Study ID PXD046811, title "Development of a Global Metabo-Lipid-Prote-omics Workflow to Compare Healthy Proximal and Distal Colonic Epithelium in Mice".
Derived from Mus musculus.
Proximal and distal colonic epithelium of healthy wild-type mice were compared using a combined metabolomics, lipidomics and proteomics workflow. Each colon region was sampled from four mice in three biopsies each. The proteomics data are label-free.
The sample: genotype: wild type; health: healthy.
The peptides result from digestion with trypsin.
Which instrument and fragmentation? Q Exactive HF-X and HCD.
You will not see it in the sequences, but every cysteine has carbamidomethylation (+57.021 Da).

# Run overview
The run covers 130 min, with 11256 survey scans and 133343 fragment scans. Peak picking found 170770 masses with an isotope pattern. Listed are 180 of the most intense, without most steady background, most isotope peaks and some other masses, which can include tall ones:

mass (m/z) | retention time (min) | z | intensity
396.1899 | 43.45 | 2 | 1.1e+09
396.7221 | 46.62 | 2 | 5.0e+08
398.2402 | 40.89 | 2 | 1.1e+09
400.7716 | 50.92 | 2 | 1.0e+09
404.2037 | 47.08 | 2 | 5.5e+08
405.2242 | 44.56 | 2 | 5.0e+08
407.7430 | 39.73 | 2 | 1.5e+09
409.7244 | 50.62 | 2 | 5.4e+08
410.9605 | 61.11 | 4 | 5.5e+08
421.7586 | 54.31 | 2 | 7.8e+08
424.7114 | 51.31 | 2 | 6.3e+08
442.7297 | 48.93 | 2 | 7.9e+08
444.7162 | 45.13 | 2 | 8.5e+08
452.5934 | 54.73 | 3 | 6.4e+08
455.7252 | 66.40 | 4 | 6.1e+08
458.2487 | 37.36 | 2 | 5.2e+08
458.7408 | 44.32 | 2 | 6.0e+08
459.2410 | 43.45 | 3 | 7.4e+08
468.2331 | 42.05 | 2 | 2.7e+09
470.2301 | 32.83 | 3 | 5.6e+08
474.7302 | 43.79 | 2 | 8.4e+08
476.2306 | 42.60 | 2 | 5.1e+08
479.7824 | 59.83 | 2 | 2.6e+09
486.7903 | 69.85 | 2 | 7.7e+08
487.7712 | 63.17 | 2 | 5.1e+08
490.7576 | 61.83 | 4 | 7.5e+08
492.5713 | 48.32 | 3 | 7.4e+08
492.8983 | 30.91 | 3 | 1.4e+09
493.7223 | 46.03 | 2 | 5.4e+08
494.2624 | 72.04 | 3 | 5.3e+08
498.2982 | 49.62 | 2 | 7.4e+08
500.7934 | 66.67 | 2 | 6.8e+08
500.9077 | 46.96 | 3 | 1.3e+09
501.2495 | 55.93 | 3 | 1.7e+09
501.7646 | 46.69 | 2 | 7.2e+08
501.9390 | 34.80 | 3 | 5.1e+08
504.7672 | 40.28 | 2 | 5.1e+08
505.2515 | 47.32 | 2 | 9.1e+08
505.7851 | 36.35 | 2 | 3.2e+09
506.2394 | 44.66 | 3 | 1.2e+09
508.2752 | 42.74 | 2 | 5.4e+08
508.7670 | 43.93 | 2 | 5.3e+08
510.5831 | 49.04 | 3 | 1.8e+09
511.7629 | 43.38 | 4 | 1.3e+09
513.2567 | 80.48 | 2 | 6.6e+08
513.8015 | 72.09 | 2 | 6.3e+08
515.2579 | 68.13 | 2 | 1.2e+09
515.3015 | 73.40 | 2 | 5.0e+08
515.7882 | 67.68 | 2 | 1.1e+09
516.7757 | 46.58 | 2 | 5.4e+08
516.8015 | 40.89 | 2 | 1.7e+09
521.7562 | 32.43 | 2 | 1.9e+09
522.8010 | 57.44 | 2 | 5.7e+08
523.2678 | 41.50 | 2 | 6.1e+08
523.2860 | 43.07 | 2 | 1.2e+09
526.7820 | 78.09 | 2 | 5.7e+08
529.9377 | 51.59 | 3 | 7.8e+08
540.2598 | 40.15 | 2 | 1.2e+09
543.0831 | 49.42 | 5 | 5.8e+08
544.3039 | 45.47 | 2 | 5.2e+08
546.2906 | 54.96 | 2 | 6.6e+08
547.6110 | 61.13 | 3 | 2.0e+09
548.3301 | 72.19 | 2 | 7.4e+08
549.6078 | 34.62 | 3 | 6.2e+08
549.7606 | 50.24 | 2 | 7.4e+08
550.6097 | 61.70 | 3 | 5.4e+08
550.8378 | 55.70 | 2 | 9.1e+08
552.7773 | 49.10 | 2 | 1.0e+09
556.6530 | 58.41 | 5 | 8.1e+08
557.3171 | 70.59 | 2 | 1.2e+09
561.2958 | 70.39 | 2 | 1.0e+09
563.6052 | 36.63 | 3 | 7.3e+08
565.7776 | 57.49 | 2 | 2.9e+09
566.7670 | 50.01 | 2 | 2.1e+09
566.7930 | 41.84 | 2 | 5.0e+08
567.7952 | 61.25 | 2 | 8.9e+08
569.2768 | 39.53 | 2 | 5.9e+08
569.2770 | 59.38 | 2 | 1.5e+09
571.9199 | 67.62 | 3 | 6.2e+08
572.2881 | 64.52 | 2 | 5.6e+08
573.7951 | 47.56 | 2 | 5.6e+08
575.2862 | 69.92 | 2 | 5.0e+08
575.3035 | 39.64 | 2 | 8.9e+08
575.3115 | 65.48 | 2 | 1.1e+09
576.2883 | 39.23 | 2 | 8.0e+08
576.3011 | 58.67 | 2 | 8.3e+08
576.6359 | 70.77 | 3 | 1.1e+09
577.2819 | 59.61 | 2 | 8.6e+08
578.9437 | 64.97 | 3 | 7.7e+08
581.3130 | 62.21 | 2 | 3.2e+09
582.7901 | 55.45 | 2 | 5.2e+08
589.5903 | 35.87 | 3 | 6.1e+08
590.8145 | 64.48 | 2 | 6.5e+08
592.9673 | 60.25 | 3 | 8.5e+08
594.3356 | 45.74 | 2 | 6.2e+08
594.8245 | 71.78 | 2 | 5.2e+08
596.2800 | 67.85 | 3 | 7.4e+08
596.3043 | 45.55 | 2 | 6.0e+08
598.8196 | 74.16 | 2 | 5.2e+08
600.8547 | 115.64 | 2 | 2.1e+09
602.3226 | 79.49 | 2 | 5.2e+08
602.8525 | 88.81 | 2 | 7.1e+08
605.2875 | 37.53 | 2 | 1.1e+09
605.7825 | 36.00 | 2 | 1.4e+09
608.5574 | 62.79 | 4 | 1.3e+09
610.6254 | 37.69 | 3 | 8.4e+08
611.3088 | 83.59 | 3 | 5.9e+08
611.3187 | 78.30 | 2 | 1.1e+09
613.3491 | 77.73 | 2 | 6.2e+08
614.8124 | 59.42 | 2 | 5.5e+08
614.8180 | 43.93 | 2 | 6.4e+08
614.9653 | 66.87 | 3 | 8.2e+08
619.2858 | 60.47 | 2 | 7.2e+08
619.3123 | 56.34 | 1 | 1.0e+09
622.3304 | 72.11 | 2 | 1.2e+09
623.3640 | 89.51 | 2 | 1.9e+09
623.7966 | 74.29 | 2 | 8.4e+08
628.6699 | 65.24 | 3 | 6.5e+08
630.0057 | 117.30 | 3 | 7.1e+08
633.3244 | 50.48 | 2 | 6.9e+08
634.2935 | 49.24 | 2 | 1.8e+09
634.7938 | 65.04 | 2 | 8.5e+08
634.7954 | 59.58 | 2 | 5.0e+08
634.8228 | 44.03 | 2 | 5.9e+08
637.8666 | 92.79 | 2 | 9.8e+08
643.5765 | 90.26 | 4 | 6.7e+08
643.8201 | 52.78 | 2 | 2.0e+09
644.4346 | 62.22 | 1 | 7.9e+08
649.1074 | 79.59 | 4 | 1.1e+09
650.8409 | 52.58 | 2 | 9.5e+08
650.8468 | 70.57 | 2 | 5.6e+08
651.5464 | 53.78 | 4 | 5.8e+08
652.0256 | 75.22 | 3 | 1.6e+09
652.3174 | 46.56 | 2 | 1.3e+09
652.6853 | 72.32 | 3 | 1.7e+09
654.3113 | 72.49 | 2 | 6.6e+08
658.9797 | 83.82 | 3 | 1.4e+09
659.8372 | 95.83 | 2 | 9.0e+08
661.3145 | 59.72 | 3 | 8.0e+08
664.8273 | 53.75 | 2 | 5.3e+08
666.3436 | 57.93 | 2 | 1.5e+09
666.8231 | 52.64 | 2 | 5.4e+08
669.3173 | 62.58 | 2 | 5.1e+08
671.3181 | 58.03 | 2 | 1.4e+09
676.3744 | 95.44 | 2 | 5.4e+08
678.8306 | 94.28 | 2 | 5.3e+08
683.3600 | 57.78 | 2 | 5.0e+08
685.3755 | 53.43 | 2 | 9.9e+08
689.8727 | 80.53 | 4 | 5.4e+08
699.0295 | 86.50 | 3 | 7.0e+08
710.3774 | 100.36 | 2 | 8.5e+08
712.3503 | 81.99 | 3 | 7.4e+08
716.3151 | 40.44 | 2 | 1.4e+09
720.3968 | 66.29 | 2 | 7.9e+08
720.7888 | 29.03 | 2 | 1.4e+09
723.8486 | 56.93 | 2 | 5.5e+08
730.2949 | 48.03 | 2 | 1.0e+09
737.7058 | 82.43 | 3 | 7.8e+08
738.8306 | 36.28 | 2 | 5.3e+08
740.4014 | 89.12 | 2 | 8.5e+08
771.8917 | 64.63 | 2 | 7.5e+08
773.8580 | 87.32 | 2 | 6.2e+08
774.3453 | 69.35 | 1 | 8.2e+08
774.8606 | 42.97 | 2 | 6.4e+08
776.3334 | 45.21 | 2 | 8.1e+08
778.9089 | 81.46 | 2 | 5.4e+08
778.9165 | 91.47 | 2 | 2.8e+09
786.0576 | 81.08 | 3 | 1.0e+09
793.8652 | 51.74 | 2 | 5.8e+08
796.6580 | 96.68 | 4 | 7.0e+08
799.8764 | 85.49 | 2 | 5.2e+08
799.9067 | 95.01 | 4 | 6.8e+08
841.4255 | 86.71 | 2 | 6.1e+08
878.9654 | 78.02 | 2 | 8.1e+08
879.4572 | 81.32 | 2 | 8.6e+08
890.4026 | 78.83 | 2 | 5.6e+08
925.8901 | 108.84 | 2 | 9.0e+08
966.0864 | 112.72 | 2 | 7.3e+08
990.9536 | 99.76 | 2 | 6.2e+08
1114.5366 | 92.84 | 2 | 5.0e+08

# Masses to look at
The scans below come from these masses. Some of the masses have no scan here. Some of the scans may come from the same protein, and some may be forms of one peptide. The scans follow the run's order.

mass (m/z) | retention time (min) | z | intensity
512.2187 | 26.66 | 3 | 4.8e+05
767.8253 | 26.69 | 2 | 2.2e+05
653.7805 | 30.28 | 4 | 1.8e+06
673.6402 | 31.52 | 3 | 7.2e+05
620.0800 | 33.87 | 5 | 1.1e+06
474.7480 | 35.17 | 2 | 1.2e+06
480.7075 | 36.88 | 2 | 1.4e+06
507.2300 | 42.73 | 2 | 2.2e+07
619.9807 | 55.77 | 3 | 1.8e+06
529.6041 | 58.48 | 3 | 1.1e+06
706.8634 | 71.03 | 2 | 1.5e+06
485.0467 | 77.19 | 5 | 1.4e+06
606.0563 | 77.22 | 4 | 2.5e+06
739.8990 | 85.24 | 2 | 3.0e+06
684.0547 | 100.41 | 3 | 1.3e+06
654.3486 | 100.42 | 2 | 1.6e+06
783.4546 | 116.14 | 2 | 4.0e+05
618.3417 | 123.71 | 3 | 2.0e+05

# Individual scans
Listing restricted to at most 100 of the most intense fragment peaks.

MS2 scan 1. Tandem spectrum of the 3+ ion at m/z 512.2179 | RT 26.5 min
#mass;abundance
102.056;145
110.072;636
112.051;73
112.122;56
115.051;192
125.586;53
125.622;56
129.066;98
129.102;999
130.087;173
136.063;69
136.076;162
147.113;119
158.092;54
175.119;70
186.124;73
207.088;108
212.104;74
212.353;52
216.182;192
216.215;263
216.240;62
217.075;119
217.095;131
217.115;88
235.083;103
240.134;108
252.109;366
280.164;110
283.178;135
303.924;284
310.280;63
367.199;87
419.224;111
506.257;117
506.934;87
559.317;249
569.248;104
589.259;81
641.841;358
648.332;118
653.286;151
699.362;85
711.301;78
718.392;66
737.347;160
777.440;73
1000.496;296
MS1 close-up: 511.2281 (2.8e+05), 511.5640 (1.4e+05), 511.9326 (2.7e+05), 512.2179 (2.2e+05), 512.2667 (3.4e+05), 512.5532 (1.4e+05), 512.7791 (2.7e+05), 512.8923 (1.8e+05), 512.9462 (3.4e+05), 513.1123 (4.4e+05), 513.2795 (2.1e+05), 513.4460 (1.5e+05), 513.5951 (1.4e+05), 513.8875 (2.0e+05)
Candidate: GGDGATHSDPASDGYK
Conf.: probable, 90%
Annotated peaks: 110.072 -> imm H, 115.051 -> b2, 129.102 -> y1-H2O, 130.087 -> y1-NH3, 136.076 -> imm Y, 147.113 -> y1, 367.199 -> y3, 569.248 -> y5, 589.259 -> y11^2, 653.286 -> y13^2, 737.347 -> y7

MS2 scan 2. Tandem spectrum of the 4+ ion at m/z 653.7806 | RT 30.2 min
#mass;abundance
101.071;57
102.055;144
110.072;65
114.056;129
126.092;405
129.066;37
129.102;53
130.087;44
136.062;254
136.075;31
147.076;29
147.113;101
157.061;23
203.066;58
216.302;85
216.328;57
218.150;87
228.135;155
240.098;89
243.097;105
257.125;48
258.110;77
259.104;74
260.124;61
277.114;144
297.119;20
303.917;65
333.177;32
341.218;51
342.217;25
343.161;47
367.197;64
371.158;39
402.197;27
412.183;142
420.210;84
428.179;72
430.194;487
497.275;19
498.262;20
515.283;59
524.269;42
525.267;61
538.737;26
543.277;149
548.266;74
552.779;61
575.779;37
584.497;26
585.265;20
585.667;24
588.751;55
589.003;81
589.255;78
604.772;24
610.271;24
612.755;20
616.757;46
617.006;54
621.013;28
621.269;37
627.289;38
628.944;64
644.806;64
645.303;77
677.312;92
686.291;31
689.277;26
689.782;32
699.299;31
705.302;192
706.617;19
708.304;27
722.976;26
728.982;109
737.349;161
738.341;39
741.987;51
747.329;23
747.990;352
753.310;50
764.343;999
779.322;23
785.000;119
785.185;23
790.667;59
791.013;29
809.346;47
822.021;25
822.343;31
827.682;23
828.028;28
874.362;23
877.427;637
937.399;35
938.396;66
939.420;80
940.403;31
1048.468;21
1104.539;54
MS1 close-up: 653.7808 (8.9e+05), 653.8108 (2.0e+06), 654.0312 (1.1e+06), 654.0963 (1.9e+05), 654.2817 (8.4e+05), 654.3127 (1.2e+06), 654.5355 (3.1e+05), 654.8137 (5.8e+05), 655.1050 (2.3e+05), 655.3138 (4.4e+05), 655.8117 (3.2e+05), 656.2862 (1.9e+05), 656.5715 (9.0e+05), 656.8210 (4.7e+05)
Compared with scan 1, the neutral mass is about 1077.46 Da heavier. The peaks in common include that scan's y1, y3, y7 and y11^2.
Candidate: [Acetyl]-AEQGAGGDGHRGGDGATHSDPASDGYK
Conf.: secure, 99%
Annotated peaks: 101.071 -> imm Q, 102.055 -> imm E, 110.072 -> imm H, 114.056 -> b1, 129.102 -> y1-H2O, 130.087 -> y1-NH3, 136.075 -> imm Y, 147.076 -> y2-NH3^2, 147.113 -> y1, 243.097 -> b2, 257.125 -> internal-QGA, 343.161 -> a3, 367.197 -> y3, 371.158 -> b3, 428.179 -> b4, 538.737 -> y10^2, 589.255 -> y11^2, 628.944 -> y19^3, 686.291 -> y21^3, 705.302 -> y22^3, 728.982 -> y23^3, 737.349 -> y7, 747.990 -> y24^3, 790.667 -> y25^3, 938.396 -> b20^2, 939.420 -> y9

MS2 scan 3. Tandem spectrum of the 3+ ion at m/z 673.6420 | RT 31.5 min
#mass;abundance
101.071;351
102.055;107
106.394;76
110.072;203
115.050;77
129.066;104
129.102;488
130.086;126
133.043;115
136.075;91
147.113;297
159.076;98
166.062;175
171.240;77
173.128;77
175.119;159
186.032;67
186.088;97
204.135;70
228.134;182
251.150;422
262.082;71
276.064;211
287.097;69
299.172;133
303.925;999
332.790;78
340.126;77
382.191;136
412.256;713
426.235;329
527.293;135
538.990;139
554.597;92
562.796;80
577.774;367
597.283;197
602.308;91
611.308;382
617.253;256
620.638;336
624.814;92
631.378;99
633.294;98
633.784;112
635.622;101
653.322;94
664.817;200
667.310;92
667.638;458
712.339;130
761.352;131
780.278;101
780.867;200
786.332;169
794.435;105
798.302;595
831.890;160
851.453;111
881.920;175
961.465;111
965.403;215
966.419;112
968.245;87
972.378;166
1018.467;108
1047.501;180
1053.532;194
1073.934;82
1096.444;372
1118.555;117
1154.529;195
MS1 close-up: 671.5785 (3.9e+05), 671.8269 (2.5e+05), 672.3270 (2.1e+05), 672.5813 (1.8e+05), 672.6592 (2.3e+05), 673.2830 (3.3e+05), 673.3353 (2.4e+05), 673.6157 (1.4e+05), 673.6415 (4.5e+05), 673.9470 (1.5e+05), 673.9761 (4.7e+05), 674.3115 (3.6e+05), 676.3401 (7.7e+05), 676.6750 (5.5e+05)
Candidate: GGDGATHSDPASDGYKVQEK
Conf.: secure, 99%
Annotated peaks: 101.071 -> imm Q, 102.055 -> imm E, 110.072 -> imm H, 115.050 -> b2, 129.102 -> y1-H2O, 130.086 -> y1-NH3, 136.075 -> imm Y, 147.113 -> y1, 287.097 -> b4, 340.126 -> b5-H2O, 426.235 -> y7^2, 597.283 -> y17^3, 602.308 -> y11-H2O^2, 611.308 -> y11^2, 631.378 -> y5, 635.622 -> y18^3, 667.638 -> precursor-H2O^3, 712.339 -> y13^2, 780.867 -> y14^2, 794.435 -> y6, 798.302 -> b9

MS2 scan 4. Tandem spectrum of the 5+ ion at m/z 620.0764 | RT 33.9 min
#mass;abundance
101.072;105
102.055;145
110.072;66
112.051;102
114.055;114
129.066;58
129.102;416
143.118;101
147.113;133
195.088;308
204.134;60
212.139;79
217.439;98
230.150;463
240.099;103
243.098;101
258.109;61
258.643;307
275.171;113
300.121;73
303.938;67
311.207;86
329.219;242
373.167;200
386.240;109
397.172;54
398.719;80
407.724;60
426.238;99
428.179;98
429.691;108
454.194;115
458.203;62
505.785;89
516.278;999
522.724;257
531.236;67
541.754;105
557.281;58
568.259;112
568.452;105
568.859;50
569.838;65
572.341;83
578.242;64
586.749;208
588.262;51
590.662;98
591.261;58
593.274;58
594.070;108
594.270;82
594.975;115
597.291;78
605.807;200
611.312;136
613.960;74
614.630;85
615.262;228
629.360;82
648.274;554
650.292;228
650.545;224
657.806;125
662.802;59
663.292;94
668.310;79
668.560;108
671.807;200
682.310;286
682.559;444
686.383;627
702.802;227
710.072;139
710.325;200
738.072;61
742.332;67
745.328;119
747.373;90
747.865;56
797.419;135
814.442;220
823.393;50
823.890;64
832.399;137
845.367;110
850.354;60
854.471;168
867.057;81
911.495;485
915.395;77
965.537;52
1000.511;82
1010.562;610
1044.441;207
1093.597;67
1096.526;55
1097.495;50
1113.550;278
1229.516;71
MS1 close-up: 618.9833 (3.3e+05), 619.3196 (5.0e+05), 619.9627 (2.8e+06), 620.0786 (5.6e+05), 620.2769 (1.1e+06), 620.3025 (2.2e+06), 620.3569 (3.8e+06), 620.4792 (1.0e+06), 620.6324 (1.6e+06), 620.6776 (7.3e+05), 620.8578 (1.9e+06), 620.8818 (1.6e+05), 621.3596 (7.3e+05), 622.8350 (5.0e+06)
Candidate: [Acetyl]-AEQGAGGDGHRGGDGATHSDPASDGYKVQEK
Conf.: outside chance, 30%
Annotated peaks: 101.072 -> imm Q, 102.055 -> imm E, 110.072 -> imm H, 114.055 -> b1, 129.102 -> y1-H2O, 147.113 -> y1, 243.098 -> b2, 426.238 -> y7^2, 428.179 -> b4, 568.259 -> b12^2, 597.291 -> y17^3, 611.312 -> y11^2

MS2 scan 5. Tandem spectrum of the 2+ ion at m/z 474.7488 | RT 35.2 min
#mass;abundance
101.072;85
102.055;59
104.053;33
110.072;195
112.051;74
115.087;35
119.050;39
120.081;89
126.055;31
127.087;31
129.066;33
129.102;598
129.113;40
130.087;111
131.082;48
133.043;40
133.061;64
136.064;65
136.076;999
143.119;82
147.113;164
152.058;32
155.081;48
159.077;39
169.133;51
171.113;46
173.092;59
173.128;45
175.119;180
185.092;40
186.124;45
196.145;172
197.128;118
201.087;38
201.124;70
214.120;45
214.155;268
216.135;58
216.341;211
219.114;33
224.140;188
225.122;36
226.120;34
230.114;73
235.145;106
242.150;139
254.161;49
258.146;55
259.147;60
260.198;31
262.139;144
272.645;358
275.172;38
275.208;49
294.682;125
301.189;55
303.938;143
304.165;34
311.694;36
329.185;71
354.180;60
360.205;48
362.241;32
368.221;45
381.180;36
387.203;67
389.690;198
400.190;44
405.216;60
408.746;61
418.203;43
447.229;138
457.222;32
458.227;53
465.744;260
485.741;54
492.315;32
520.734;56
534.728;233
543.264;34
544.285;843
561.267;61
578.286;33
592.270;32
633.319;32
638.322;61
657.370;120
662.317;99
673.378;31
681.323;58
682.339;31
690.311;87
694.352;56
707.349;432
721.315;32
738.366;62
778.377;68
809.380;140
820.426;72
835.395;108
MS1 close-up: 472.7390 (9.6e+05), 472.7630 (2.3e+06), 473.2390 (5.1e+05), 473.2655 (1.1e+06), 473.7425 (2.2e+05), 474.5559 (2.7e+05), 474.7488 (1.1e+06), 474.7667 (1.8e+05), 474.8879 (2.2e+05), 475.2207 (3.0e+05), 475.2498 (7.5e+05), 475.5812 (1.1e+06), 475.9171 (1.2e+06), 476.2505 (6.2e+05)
Candidate: QLYPSGQR
Conf.: secure, 99%
Annotated peaks: 101.072 -> a1, 129.113 -> imm R, 136.076 -> imm Y, 175.119 -> y1, 185.092 -> internal-PS, 214.155 -> a2, 224.140 -> b2-H2O, 225.122 -> b2-NH3, 242.150 -> b2, 272.645 -> y5^2, 354.180 -> y6^2, 360.205 -> y3, 387.203 -> b3-H2O, 405.216 -> b3, 447.229 -> y4, 465.744 -> precursor-H2O^2, 544.285 -> y5, 690.311 -> y6-NH3, 707.349 -> y6, 820.426 -> y7

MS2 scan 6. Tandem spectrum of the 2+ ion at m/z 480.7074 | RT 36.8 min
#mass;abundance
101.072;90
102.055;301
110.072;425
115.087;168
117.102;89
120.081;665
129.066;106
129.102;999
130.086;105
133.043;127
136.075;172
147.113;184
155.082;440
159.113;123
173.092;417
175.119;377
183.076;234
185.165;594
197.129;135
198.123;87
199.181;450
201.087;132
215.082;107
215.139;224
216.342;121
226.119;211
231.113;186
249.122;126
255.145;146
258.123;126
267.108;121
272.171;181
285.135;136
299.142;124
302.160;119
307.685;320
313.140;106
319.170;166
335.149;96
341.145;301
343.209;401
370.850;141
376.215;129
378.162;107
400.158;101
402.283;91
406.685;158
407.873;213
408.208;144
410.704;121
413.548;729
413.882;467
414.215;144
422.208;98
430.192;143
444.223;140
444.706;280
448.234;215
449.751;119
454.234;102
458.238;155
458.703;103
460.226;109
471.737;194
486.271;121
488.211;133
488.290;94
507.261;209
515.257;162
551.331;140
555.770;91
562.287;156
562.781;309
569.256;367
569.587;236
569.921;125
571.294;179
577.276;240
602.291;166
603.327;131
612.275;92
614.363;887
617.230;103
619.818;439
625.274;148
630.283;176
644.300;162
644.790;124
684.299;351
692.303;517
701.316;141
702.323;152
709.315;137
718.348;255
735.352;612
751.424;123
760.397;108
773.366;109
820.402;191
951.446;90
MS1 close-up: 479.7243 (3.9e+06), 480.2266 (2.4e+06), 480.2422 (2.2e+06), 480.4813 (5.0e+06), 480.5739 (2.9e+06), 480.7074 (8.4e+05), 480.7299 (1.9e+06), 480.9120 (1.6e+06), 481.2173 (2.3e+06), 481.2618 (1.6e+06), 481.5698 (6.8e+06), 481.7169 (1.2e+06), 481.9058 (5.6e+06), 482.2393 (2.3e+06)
Candidate: no confident match

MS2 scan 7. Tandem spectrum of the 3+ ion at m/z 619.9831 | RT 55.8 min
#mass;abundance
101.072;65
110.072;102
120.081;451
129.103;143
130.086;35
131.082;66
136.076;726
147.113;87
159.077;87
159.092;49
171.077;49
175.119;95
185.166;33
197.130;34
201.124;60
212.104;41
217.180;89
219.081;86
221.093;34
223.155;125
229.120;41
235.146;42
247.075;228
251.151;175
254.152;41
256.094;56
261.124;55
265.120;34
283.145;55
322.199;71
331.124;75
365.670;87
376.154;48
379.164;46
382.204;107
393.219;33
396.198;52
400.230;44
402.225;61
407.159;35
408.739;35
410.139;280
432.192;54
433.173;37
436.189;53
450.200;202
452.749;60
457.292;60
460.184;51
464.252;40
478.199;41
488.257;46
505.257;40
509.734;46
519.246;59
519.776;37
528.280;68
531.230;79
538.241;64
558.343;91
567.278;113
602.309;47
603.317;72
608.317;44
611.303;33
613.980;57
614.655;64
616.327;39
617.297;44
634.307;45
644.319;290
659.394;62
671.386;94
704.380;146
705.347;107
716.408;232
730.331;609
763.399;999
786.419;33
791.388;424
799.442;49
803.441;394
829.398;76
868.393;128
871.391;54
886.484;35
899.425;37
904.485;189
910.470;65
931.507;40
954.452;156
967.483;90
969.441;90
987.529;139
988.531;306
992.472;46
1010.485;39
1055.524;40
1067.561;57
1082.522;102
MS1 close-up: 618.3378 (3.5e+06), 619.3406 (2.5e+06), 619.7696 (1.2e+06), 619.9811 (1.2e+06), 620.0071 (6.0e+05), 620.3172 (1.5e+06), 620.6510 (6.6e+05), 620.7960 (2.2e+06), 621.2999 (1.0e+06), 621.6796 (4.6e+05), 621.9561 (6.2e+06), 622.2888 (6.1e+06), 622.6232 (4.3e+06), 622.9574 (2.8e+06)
Candidate: DRGAMIFYTSGTTGRPK
Conf.: secure, 99%
Annotated peaks: 120.081 -> imm F, 129.103 -> y1-H2O, 130.086 -> y1-NH3, 136.076 -> imm Y, 147.113 -> y1, 393.219 -> y8-H2O^2, 396.198 -> b7^2, 402.225 -> y8^2, 452.749 -> y9^2, 457.292 -> y4, 519.246 -> b9-H2O^2, 531.230 -> b5, 558.343 -> y5, 613.980 -> precursor-H2O^3, 616.327 -> a6, 644.319 -> b6, 659.394 -> y6, 716.408 -> y7, 763.399 -> a7, 786.419 -> y8-NH3, 791.388 -> b7, 803.441 -> y8, 886.484 -> y9-H2O, 904.485 -> y9, 954.452 -> b8, 1067.561 -> y10

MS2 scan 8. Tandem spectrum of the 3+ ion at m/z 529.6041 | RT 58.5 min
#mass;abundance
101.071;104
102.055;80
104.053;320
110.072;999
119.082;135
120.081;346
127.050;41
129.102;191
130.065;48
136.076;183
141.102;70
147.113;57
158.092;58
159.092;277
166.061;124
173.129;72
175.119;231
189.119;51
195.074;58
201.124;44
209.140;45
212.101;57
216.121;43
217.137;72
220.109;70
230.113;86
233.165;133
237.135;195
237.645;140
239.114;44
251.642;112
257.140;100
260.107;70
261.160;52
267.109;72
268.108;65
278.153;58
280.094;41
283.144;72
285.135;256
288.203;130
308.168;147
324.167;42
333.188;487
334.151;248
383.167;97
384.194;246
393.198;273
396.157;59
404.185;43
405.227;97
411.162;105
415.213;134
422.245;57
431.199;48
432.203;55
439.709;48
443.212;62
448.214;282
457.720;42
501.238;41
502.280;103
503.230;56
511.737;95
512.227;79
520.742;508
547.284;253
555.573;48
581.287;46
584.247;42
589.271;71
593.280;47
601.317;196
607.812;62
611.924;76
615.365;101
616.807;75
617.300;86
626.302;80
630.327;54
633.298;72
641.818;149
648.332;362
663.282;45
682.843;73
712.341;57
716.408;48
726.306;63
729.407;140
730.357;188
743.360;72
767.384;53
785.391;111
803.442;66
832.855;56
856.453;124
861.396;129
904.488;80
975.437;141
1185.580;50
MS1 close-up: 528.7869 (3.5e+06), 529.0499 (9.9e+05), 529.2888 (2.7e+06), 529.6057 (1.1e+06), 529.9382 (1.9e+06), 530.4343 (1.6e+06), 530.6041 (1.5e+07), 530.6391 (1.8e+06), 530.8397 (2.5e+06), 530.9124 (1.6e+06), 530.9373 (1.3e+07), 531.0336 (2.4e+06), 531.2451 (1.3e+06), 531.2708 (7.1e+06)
Against scan 7, the neutral mass is about 271.14 Da lighter. Shared peaks include that scan's y1, y7, y8 and y9.
Candidate: GAMIFYTSGTTGRPK
Conf.: probable, 90%
Annotated peaks: 101.071 -> a2, 104.053 -> imm M, 120.081 -> imm F, 129.102 -> y1-H2O, 136.076 -> imm Y, 147.113 -> y1, 260.107 -> b3, 607.812 -> y11^2, 712.341 -> b14-NH3^2, 716.408 -> y7, 803.442 -> y8, 904.488 -> y9
Further peaks fit a co-eluting peptide: VHAPPINMESVHMK [z=3] - 237.135 -> b2, 278.153 -> y2, 405.227 -> b4, 415.213 -> y3, 502.280 -> b5, 601.317 -> y5, 615.365 -> b6, 729.407 -> b7, 730.357 -> y6, 861.396 -> y7, 975.437 -> y8, 1185.580 -> y10

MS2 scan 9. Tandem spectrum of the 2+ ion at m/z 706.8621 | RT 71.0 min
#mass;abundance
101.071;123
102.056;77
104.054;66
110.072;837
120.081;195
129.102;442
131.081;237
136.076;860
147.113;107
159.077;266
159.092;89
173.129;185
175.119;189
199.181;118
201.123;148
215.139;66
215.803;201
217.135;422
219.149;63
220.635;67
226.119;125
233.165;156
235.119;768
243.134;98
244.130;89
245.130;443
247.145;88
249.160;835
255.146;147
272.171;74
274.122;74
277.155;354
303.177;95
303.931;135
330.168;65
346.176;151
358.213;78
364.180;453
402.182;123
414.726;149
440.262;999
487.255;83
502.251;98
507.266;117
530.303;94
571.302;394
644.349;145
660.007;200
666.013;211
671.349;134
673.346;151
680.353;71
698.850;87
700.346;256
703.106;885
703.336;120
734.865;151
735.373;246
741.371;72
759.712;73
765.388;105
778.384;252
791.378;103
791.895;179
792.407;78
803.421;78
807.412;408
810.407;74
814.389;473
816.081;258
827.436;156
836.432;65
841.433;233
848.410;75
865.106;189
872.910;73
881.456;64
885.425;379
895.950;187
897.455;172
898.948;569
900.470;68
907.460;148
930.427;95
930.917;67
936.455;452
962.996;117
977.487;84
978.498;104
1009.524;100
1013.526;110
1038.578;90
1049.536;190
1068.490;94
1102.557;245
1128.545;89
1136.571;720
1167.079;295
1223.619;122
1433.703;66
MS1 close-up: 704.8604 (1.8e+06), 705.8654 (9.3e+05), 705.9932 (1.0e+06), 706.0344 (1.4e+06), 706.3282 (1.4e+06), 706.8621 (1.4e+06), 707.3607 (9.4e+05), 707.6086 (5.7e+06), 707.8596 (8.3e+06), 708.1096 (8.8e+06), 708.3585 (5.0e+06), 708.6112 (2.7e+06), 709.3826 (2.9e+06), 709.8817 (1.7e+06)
Candidate: YLSLEYNNIQR
Conf.: secure, 99%
Annotated peaks: 101.071 -> imm Q, 102.056 -> imm E, 136.076 -> imm Y, 175.119 -> y1, 249.160 -> a2, 277.155 -> b2, 303.177 -> y2, 330.168 -> internal-SLE, 346.176 -> b3-H2O, 530.303 -> y4, 644.349 -> y5, 807.412 -> y6, 936.455 -> y7, 1049.536 -> y8, 1136.571 -> y9
Further peaks fit a co-eluting peptide: HPFIEWARPPQPSGVDKANEMPAPR [z=4] - 235.119 -> b2, 272.171 -> y2, 440.262 -> y4, 571.302 -> y5, 700.346 -> y6, 814.389 -> y7, 885.425 -> y8, 1013.526 -> y9, 1128.545 -> y10

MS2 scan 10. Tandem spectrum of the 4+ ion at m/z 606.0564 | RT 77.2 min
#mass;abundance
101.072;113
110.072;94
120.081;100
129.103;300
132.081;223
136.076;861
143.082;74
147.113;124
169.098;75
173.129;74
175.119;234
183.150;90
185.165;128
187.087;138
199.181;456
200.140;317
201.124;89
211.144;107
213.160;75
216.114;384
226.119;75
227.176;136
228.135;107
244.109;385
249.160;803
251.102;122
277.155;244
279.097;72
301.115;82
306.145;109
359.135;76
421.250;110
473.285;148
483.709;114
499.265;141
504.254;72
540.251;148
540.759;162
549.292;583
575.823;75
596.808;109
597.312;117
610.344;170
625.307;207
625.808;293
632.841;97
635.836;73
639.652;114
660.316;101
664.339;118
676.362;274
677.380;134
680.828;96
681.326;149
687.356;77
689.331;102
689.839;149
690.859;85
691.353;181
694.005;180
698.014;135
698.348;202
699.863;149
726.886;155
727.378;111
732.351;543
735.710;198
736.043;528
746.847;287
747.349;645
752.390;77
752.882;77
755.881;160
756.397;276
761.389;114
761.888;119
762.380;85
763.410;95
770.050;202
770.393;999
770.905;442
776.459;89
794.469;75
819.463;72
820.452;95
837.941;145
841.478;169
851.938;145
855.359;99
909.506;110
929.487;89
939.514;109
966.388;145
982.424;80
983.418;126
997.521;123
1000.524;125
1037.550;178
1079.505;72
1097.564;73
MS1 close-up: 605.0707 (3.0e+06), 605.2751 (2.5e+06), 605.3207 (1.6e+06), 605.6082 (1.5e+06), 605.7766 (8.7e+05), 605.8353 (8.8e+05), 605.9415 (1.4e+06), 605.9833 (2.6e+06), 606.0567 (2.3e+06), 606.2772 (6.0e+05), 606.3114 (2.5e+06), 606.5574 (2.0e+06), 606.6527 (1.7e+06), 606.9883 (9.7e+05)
Candidate: LLDYYDKHFTQPHVQDFVR
Conf.: secure, 99%
Annotated peaks: 101.072 -> imm Q, 110.072 -> imm H, 120.081 -> imm F, 136.076 -> imm Y, 175.119 -> y1, 199.181 -> a2, 227.176 -> b2, 421.250 -> y3, 499.265 -> y8^2, 504.254 -> y12^3, 639.652 -> y15^3, 664.339 -> y5, 687.356 -> y11^2, 694.005 -> y16^3, 732.351 -> y17^3, 755.881 -> y12^2, 763.410 -> y6, 770.050 -> y18^3, 997.521 -> y8

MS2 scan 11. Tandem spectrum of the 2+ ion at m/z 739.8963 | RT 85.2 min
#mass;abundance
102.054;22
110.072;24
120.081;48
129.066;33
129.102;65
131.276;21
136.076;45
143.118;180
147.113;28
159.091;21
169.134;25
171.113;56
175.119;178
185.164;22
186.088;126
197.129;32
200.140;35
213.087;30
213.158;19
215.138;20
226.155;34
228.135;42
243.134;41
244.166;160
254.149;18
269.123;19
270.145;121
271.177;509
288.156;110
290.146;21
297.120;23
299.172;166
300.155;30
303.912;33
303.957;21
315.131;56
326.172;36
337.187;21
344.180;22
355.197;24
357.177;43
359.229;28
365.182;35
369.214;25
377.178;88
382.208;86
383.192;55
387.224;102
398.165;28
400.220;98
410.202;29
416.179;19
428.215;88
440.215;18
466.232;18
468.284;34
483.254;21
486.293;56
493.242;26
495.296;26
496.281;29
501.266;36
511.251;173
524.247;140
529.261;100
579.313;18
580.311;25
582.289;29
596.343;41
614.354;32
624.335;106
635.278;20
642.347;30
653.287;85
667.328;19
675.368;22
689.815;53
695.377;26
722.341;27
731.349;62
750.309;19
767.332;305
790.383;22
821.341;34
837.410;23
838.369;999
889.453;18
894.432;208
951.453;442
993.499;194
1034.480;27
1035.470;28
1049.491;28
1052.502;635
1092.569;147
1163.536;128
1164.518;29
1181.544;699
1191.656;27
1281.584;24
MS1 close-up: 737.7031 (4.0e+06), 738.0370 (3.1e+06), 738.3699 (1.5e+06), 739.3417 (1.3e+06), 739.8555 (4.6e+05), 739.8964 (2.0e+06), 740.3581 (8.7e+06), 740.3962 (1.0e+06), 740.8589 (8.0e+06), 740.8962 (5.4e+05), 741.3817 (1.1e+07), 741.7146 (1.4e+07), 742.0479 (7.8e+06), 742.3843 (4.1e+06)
Candidate: SSLVVVGQEYLER
Conf.: secure, 99%
Annotated peaks: 102.054 -> imm E, 136.076 -> imm Y, 175.119 -> y1, 270.145 -> b3-H2O, 288.156 -> b3, 359.229 -> a4, 369.214 -> b4-H2O, 387.224 -> b4, 400.220 -> y3-NH3, 410.202 -> y6-H2O^2, 468.284 -> b5-H2O, 486.293 -> b5, 580.311 -> y4, 837.410 -> y6, 894.432 -> y7, 993.499 -> y8, 1092.569 -> y9

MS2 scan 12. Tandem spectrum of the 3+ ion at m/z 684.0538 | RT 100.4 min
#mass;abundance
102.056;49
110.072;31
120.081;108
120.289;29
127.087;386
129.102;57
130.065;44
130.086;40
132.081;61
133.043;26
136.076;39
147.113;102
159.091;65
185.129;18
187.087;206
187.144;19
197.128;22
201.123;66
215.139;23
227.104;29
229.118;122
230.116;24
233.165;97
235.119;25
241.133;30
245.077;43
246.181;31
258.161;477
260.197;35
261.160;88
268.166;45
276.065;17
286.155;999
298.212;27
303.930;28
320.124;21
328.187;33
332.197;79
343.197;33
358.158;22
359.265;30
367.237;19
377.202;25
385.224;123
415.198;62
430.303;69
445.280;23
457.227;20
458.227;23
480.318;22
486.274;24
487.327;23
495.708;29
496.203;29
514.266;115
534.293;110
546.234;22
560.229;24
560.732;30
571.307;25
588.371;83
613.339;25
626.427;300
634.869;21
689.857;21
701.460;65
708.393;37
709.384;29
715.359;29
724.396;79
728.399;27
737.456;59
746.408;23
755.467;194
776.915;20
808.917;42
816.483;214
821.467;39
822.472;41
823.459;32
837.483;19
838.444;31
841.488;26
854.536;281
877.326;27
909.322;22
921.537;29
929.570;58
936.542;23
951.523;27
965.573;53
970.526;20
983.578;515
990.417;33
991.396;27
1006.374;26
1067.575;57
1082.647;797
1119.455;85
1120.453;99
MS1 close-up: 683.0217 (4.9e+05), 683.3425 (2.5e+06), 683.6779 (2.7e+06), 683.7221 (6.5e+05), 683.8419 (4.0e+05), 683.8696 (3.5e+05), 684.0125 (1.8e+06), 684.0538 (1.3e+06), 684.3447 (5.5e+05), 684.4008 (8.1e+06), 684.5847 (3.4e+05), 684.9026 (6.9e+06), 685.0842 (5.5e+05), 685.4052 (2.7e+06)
Candidate: LFALLLNNAQLNPHLTEK as its M+1 isotope
Conf.: uncertain, 55%
Annotated peaks: 102.056 -> imm E, 110.072 -> imm H, 120.081 -> imm F, 129.102 -> y1-H2O, 130.086 -> y1-NH3, 147.113 -> y1, 233.165 -> a2, 261.160 -> b2, 332.197 -> b3, 377.202 -> y3, 445.280 -> b4, 689.857 -> y12^2, 724.396 -> y6, 838.444 -> y7, 951.523 -> y8

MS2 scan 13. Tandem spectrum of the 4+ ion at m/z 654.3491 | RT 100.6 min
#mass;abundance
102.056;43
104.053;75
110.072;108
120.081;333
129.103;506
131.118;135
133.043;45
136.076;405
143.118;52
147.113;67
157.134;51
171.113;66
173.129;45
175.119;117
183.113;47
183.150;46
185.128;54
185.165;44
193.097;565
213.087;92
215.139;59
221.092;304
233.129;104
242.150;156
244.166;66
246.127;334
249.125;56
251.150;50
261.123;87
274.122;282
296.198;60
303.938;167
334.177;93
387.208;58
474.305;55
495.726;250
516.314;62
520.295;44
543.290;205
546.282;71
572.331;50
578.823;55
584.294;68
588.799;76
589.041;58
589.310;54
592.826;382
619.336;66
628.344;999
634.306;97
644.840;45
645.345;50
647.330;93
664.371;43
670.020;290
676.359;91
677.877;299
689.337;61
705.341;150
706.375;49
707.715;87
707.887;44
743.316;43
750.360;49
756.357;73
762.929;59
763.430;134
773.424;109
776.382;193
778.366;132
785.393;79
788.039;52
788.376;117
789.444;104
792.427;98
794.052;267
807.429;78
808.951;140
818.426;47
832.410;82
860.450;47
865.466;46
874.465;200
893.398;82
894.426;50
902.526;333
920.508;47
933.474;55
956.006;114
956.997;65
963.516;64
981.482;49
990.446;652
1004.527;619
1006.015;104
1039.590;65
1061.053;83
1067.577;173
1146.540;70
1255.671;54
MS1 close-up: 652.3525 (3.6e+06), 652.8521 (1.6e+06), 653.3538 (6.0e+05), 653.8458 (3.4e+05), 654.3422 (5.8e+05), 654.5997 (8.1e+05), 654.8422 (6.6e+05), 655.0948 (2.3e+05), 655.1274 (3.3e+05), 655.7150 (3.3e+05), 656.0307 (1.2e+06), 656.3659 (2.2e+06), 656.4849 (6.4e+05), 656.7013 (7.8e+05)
Candidate: HLLAHPSITDVAVIGVPDMTWGQR as its M+1 isotope
Conf.: secure, 99%
Annotated peaks: 104.053 -> imm M, 110.072 -> imm H, 175.119 -> y1, 251.150 -> b2, 495.726 -> y8^2, 543.290 -> b10^2, 546.282 -> y4, 572.331 -> b5, 592.826 -> b11^2, 619.336 -> b12-H2O^2, 628.344 -> b12^2, 647.330 -> y5, 677.877 -> b13^2, 762.929 -> b15^2, 763.430 -> b15^2 iso1, 778.366 -> y6, 893.398 -> y7, 990.446 -> y8, 1146.540 -> y10, 1255.671 -> b12

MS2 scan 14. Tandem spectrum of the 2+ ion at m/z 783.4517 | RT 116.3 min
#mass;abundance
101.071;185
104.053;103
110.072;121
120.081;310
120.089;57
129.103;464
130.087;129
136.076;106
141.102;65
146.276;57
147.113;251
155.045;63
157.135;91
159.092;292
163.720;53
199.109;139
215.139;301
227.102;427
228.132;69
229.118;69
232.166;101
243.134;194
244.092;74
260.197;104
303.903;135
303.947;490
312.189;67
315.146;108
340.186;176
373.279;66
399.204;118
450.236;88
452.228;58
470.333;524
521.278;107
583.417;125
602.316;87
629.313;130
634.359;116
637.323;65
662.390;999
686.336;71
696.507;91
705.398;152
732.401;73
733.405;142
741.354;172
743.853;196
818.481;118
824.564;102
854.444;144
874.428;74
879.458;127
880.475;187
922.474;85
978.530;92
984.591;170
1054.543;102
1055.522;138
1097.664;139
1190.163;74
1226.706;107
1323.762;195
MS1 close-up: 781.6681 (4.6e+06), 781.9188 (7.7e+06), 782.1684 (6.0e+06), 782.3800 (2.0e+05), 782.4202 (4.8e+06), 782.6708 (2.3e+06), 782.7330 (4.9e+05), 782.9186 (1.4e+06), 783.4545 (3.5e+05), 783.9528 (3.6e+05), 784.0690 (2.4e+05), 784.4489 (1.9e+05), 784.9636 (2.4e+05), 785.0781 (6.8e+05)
Candidate: LEPELCQILPLLK
Conf.: secure, 99%
Annotated peaks: 101.071 -> imm Q, 129.103 -> y1-H2O, 130.087 -> y1-NH3, 147.113 -> y1, 215.139 -> a2, 243.134 -> b2, 260.197 -> y2, 312.189 -> a3, 340.186 -> b3, 373.279 -> y3, 470.333 -> y4, 583.417 -> y5, 662.390 -> y11^2, 696.507 -> y6, 741.354 -> internal-PELCQI, 824.564 -> y7, 984.591 -> y8, 1097.664 -> y9, 1226.706 -> y10, 1323.762 -> y11

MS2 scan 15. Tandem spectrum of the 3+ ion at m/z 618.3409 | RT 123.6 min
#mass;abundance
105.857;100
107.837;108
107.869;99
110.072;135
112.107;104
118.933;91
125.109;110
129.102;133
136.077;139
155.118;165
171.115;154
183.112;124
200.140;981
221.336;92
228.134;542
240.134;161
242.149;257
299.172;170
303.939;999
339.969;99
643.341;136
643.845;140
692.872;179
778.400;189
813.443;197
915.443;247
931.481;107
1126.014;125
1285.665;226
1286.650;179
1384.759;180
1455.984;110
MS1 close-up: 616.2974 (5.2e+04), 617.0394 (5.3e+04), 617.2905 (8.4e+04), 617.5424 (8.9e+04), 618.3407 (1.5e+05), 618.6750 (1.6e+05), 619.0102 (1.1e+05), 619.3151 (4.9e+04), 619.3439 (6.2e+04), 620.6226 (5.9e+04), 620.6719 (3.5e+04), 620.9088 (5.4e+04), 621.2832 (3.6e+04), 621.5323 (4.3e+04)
Candidate: NLAAVVTGLVHSWAWTK
Conf.: probable, 90%
Annotated peaks: 110.072 -> imm H, 129.102 -> y1-H2O, 171.115 -> internal-AV, 200.140 -> a2, 228.134 -> b2, 242.149 -> internal-AAV, 299.172 -> b3, 643.341 -> y11^2, 643.845 -> y11^2 iso1, 692.872 -> y12^2, 778.400 -> y6, 813.443 -> y15^2, 915.443 -> y7, 1285.665 -> y11, 1384.759 -> y12

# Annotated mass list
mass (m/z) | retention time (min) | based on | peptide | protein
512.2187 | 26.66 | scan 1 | GGDGATHSDPASDGYK | Map7
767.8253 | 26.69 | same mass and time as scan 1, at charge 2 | GGDGATHSDPASDGYK | Map7
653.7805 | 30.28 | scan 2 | [Acetyl]-AEQGAGGDGHRGGDGATHSDPASDGYK | Map7
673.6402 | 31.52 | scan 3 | GGDGATHSDPASDGYKVQEK | Map7
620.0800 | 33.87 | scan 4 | [Acetyl]-AEQGAGGDGHRGGDGATHSDPASDGYKVQEK (only a guess) | Map7, if the peptide is right
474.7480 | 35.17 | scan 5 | QLYPSGQR | Acsf3
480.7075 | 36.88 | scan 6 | no label | -
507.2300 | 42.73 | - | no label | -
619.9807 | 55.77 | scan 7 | DRGAMIFYTSGTTGRPK | Acsf3
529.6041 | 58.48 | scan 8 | GAMIFYTSGTTGRPK | Acsf3
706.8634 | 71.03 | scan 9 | YLSLEYNNIQR | Tlr3
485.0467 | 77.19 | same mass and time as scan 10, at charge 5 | LLDYYDKHFTQPHVQDFVR | Acsf3
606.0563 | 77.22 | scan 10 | LLDYYDKHFTQPHVQDFVR | Acsf3
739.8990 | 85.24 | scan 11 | SSLVVVGQEYLER | Acsf3
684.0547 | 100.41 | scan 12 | LFALLLNNAQLNPHLTEK as its M+1 isotope (uncertain) | Tlr3, if the peptide is right
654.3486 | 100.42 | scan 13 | HLLAHPSITDVAVIGVPDMTWGQR as its M+1 isotope | Acsf3
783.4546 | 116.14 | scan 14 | LEPELCQILPLLK | Tlr3
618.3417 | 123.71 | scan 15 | NLAAVVTGLVHSWAWTK | Acsf3

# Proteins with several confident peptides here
- Scans 1, 2 and 3: 3 peptides of Ensconsin (Map7, O88735). These scans cover residues 2-32 of its 730 residues. Scan 4 may belong here too.
- Scans 5, 7, 8, 10, 11, 13 and 15: 7 peptides of Malonate--CoA ligase ACSF3, mitochondrial (Acsf3, Q3URE1). These scans cover residues 143-155, 194-210, 218-234, 300-318, 490-513 and 570-577 of its 583 residues.
- Scans 9 and 14: 2 peptides of Toll-like receptor 3 (Tlr3, Q99MB1). These scans cover residues 91-103 and 303-313 of its 905 residues. Scan 12 may belong here too.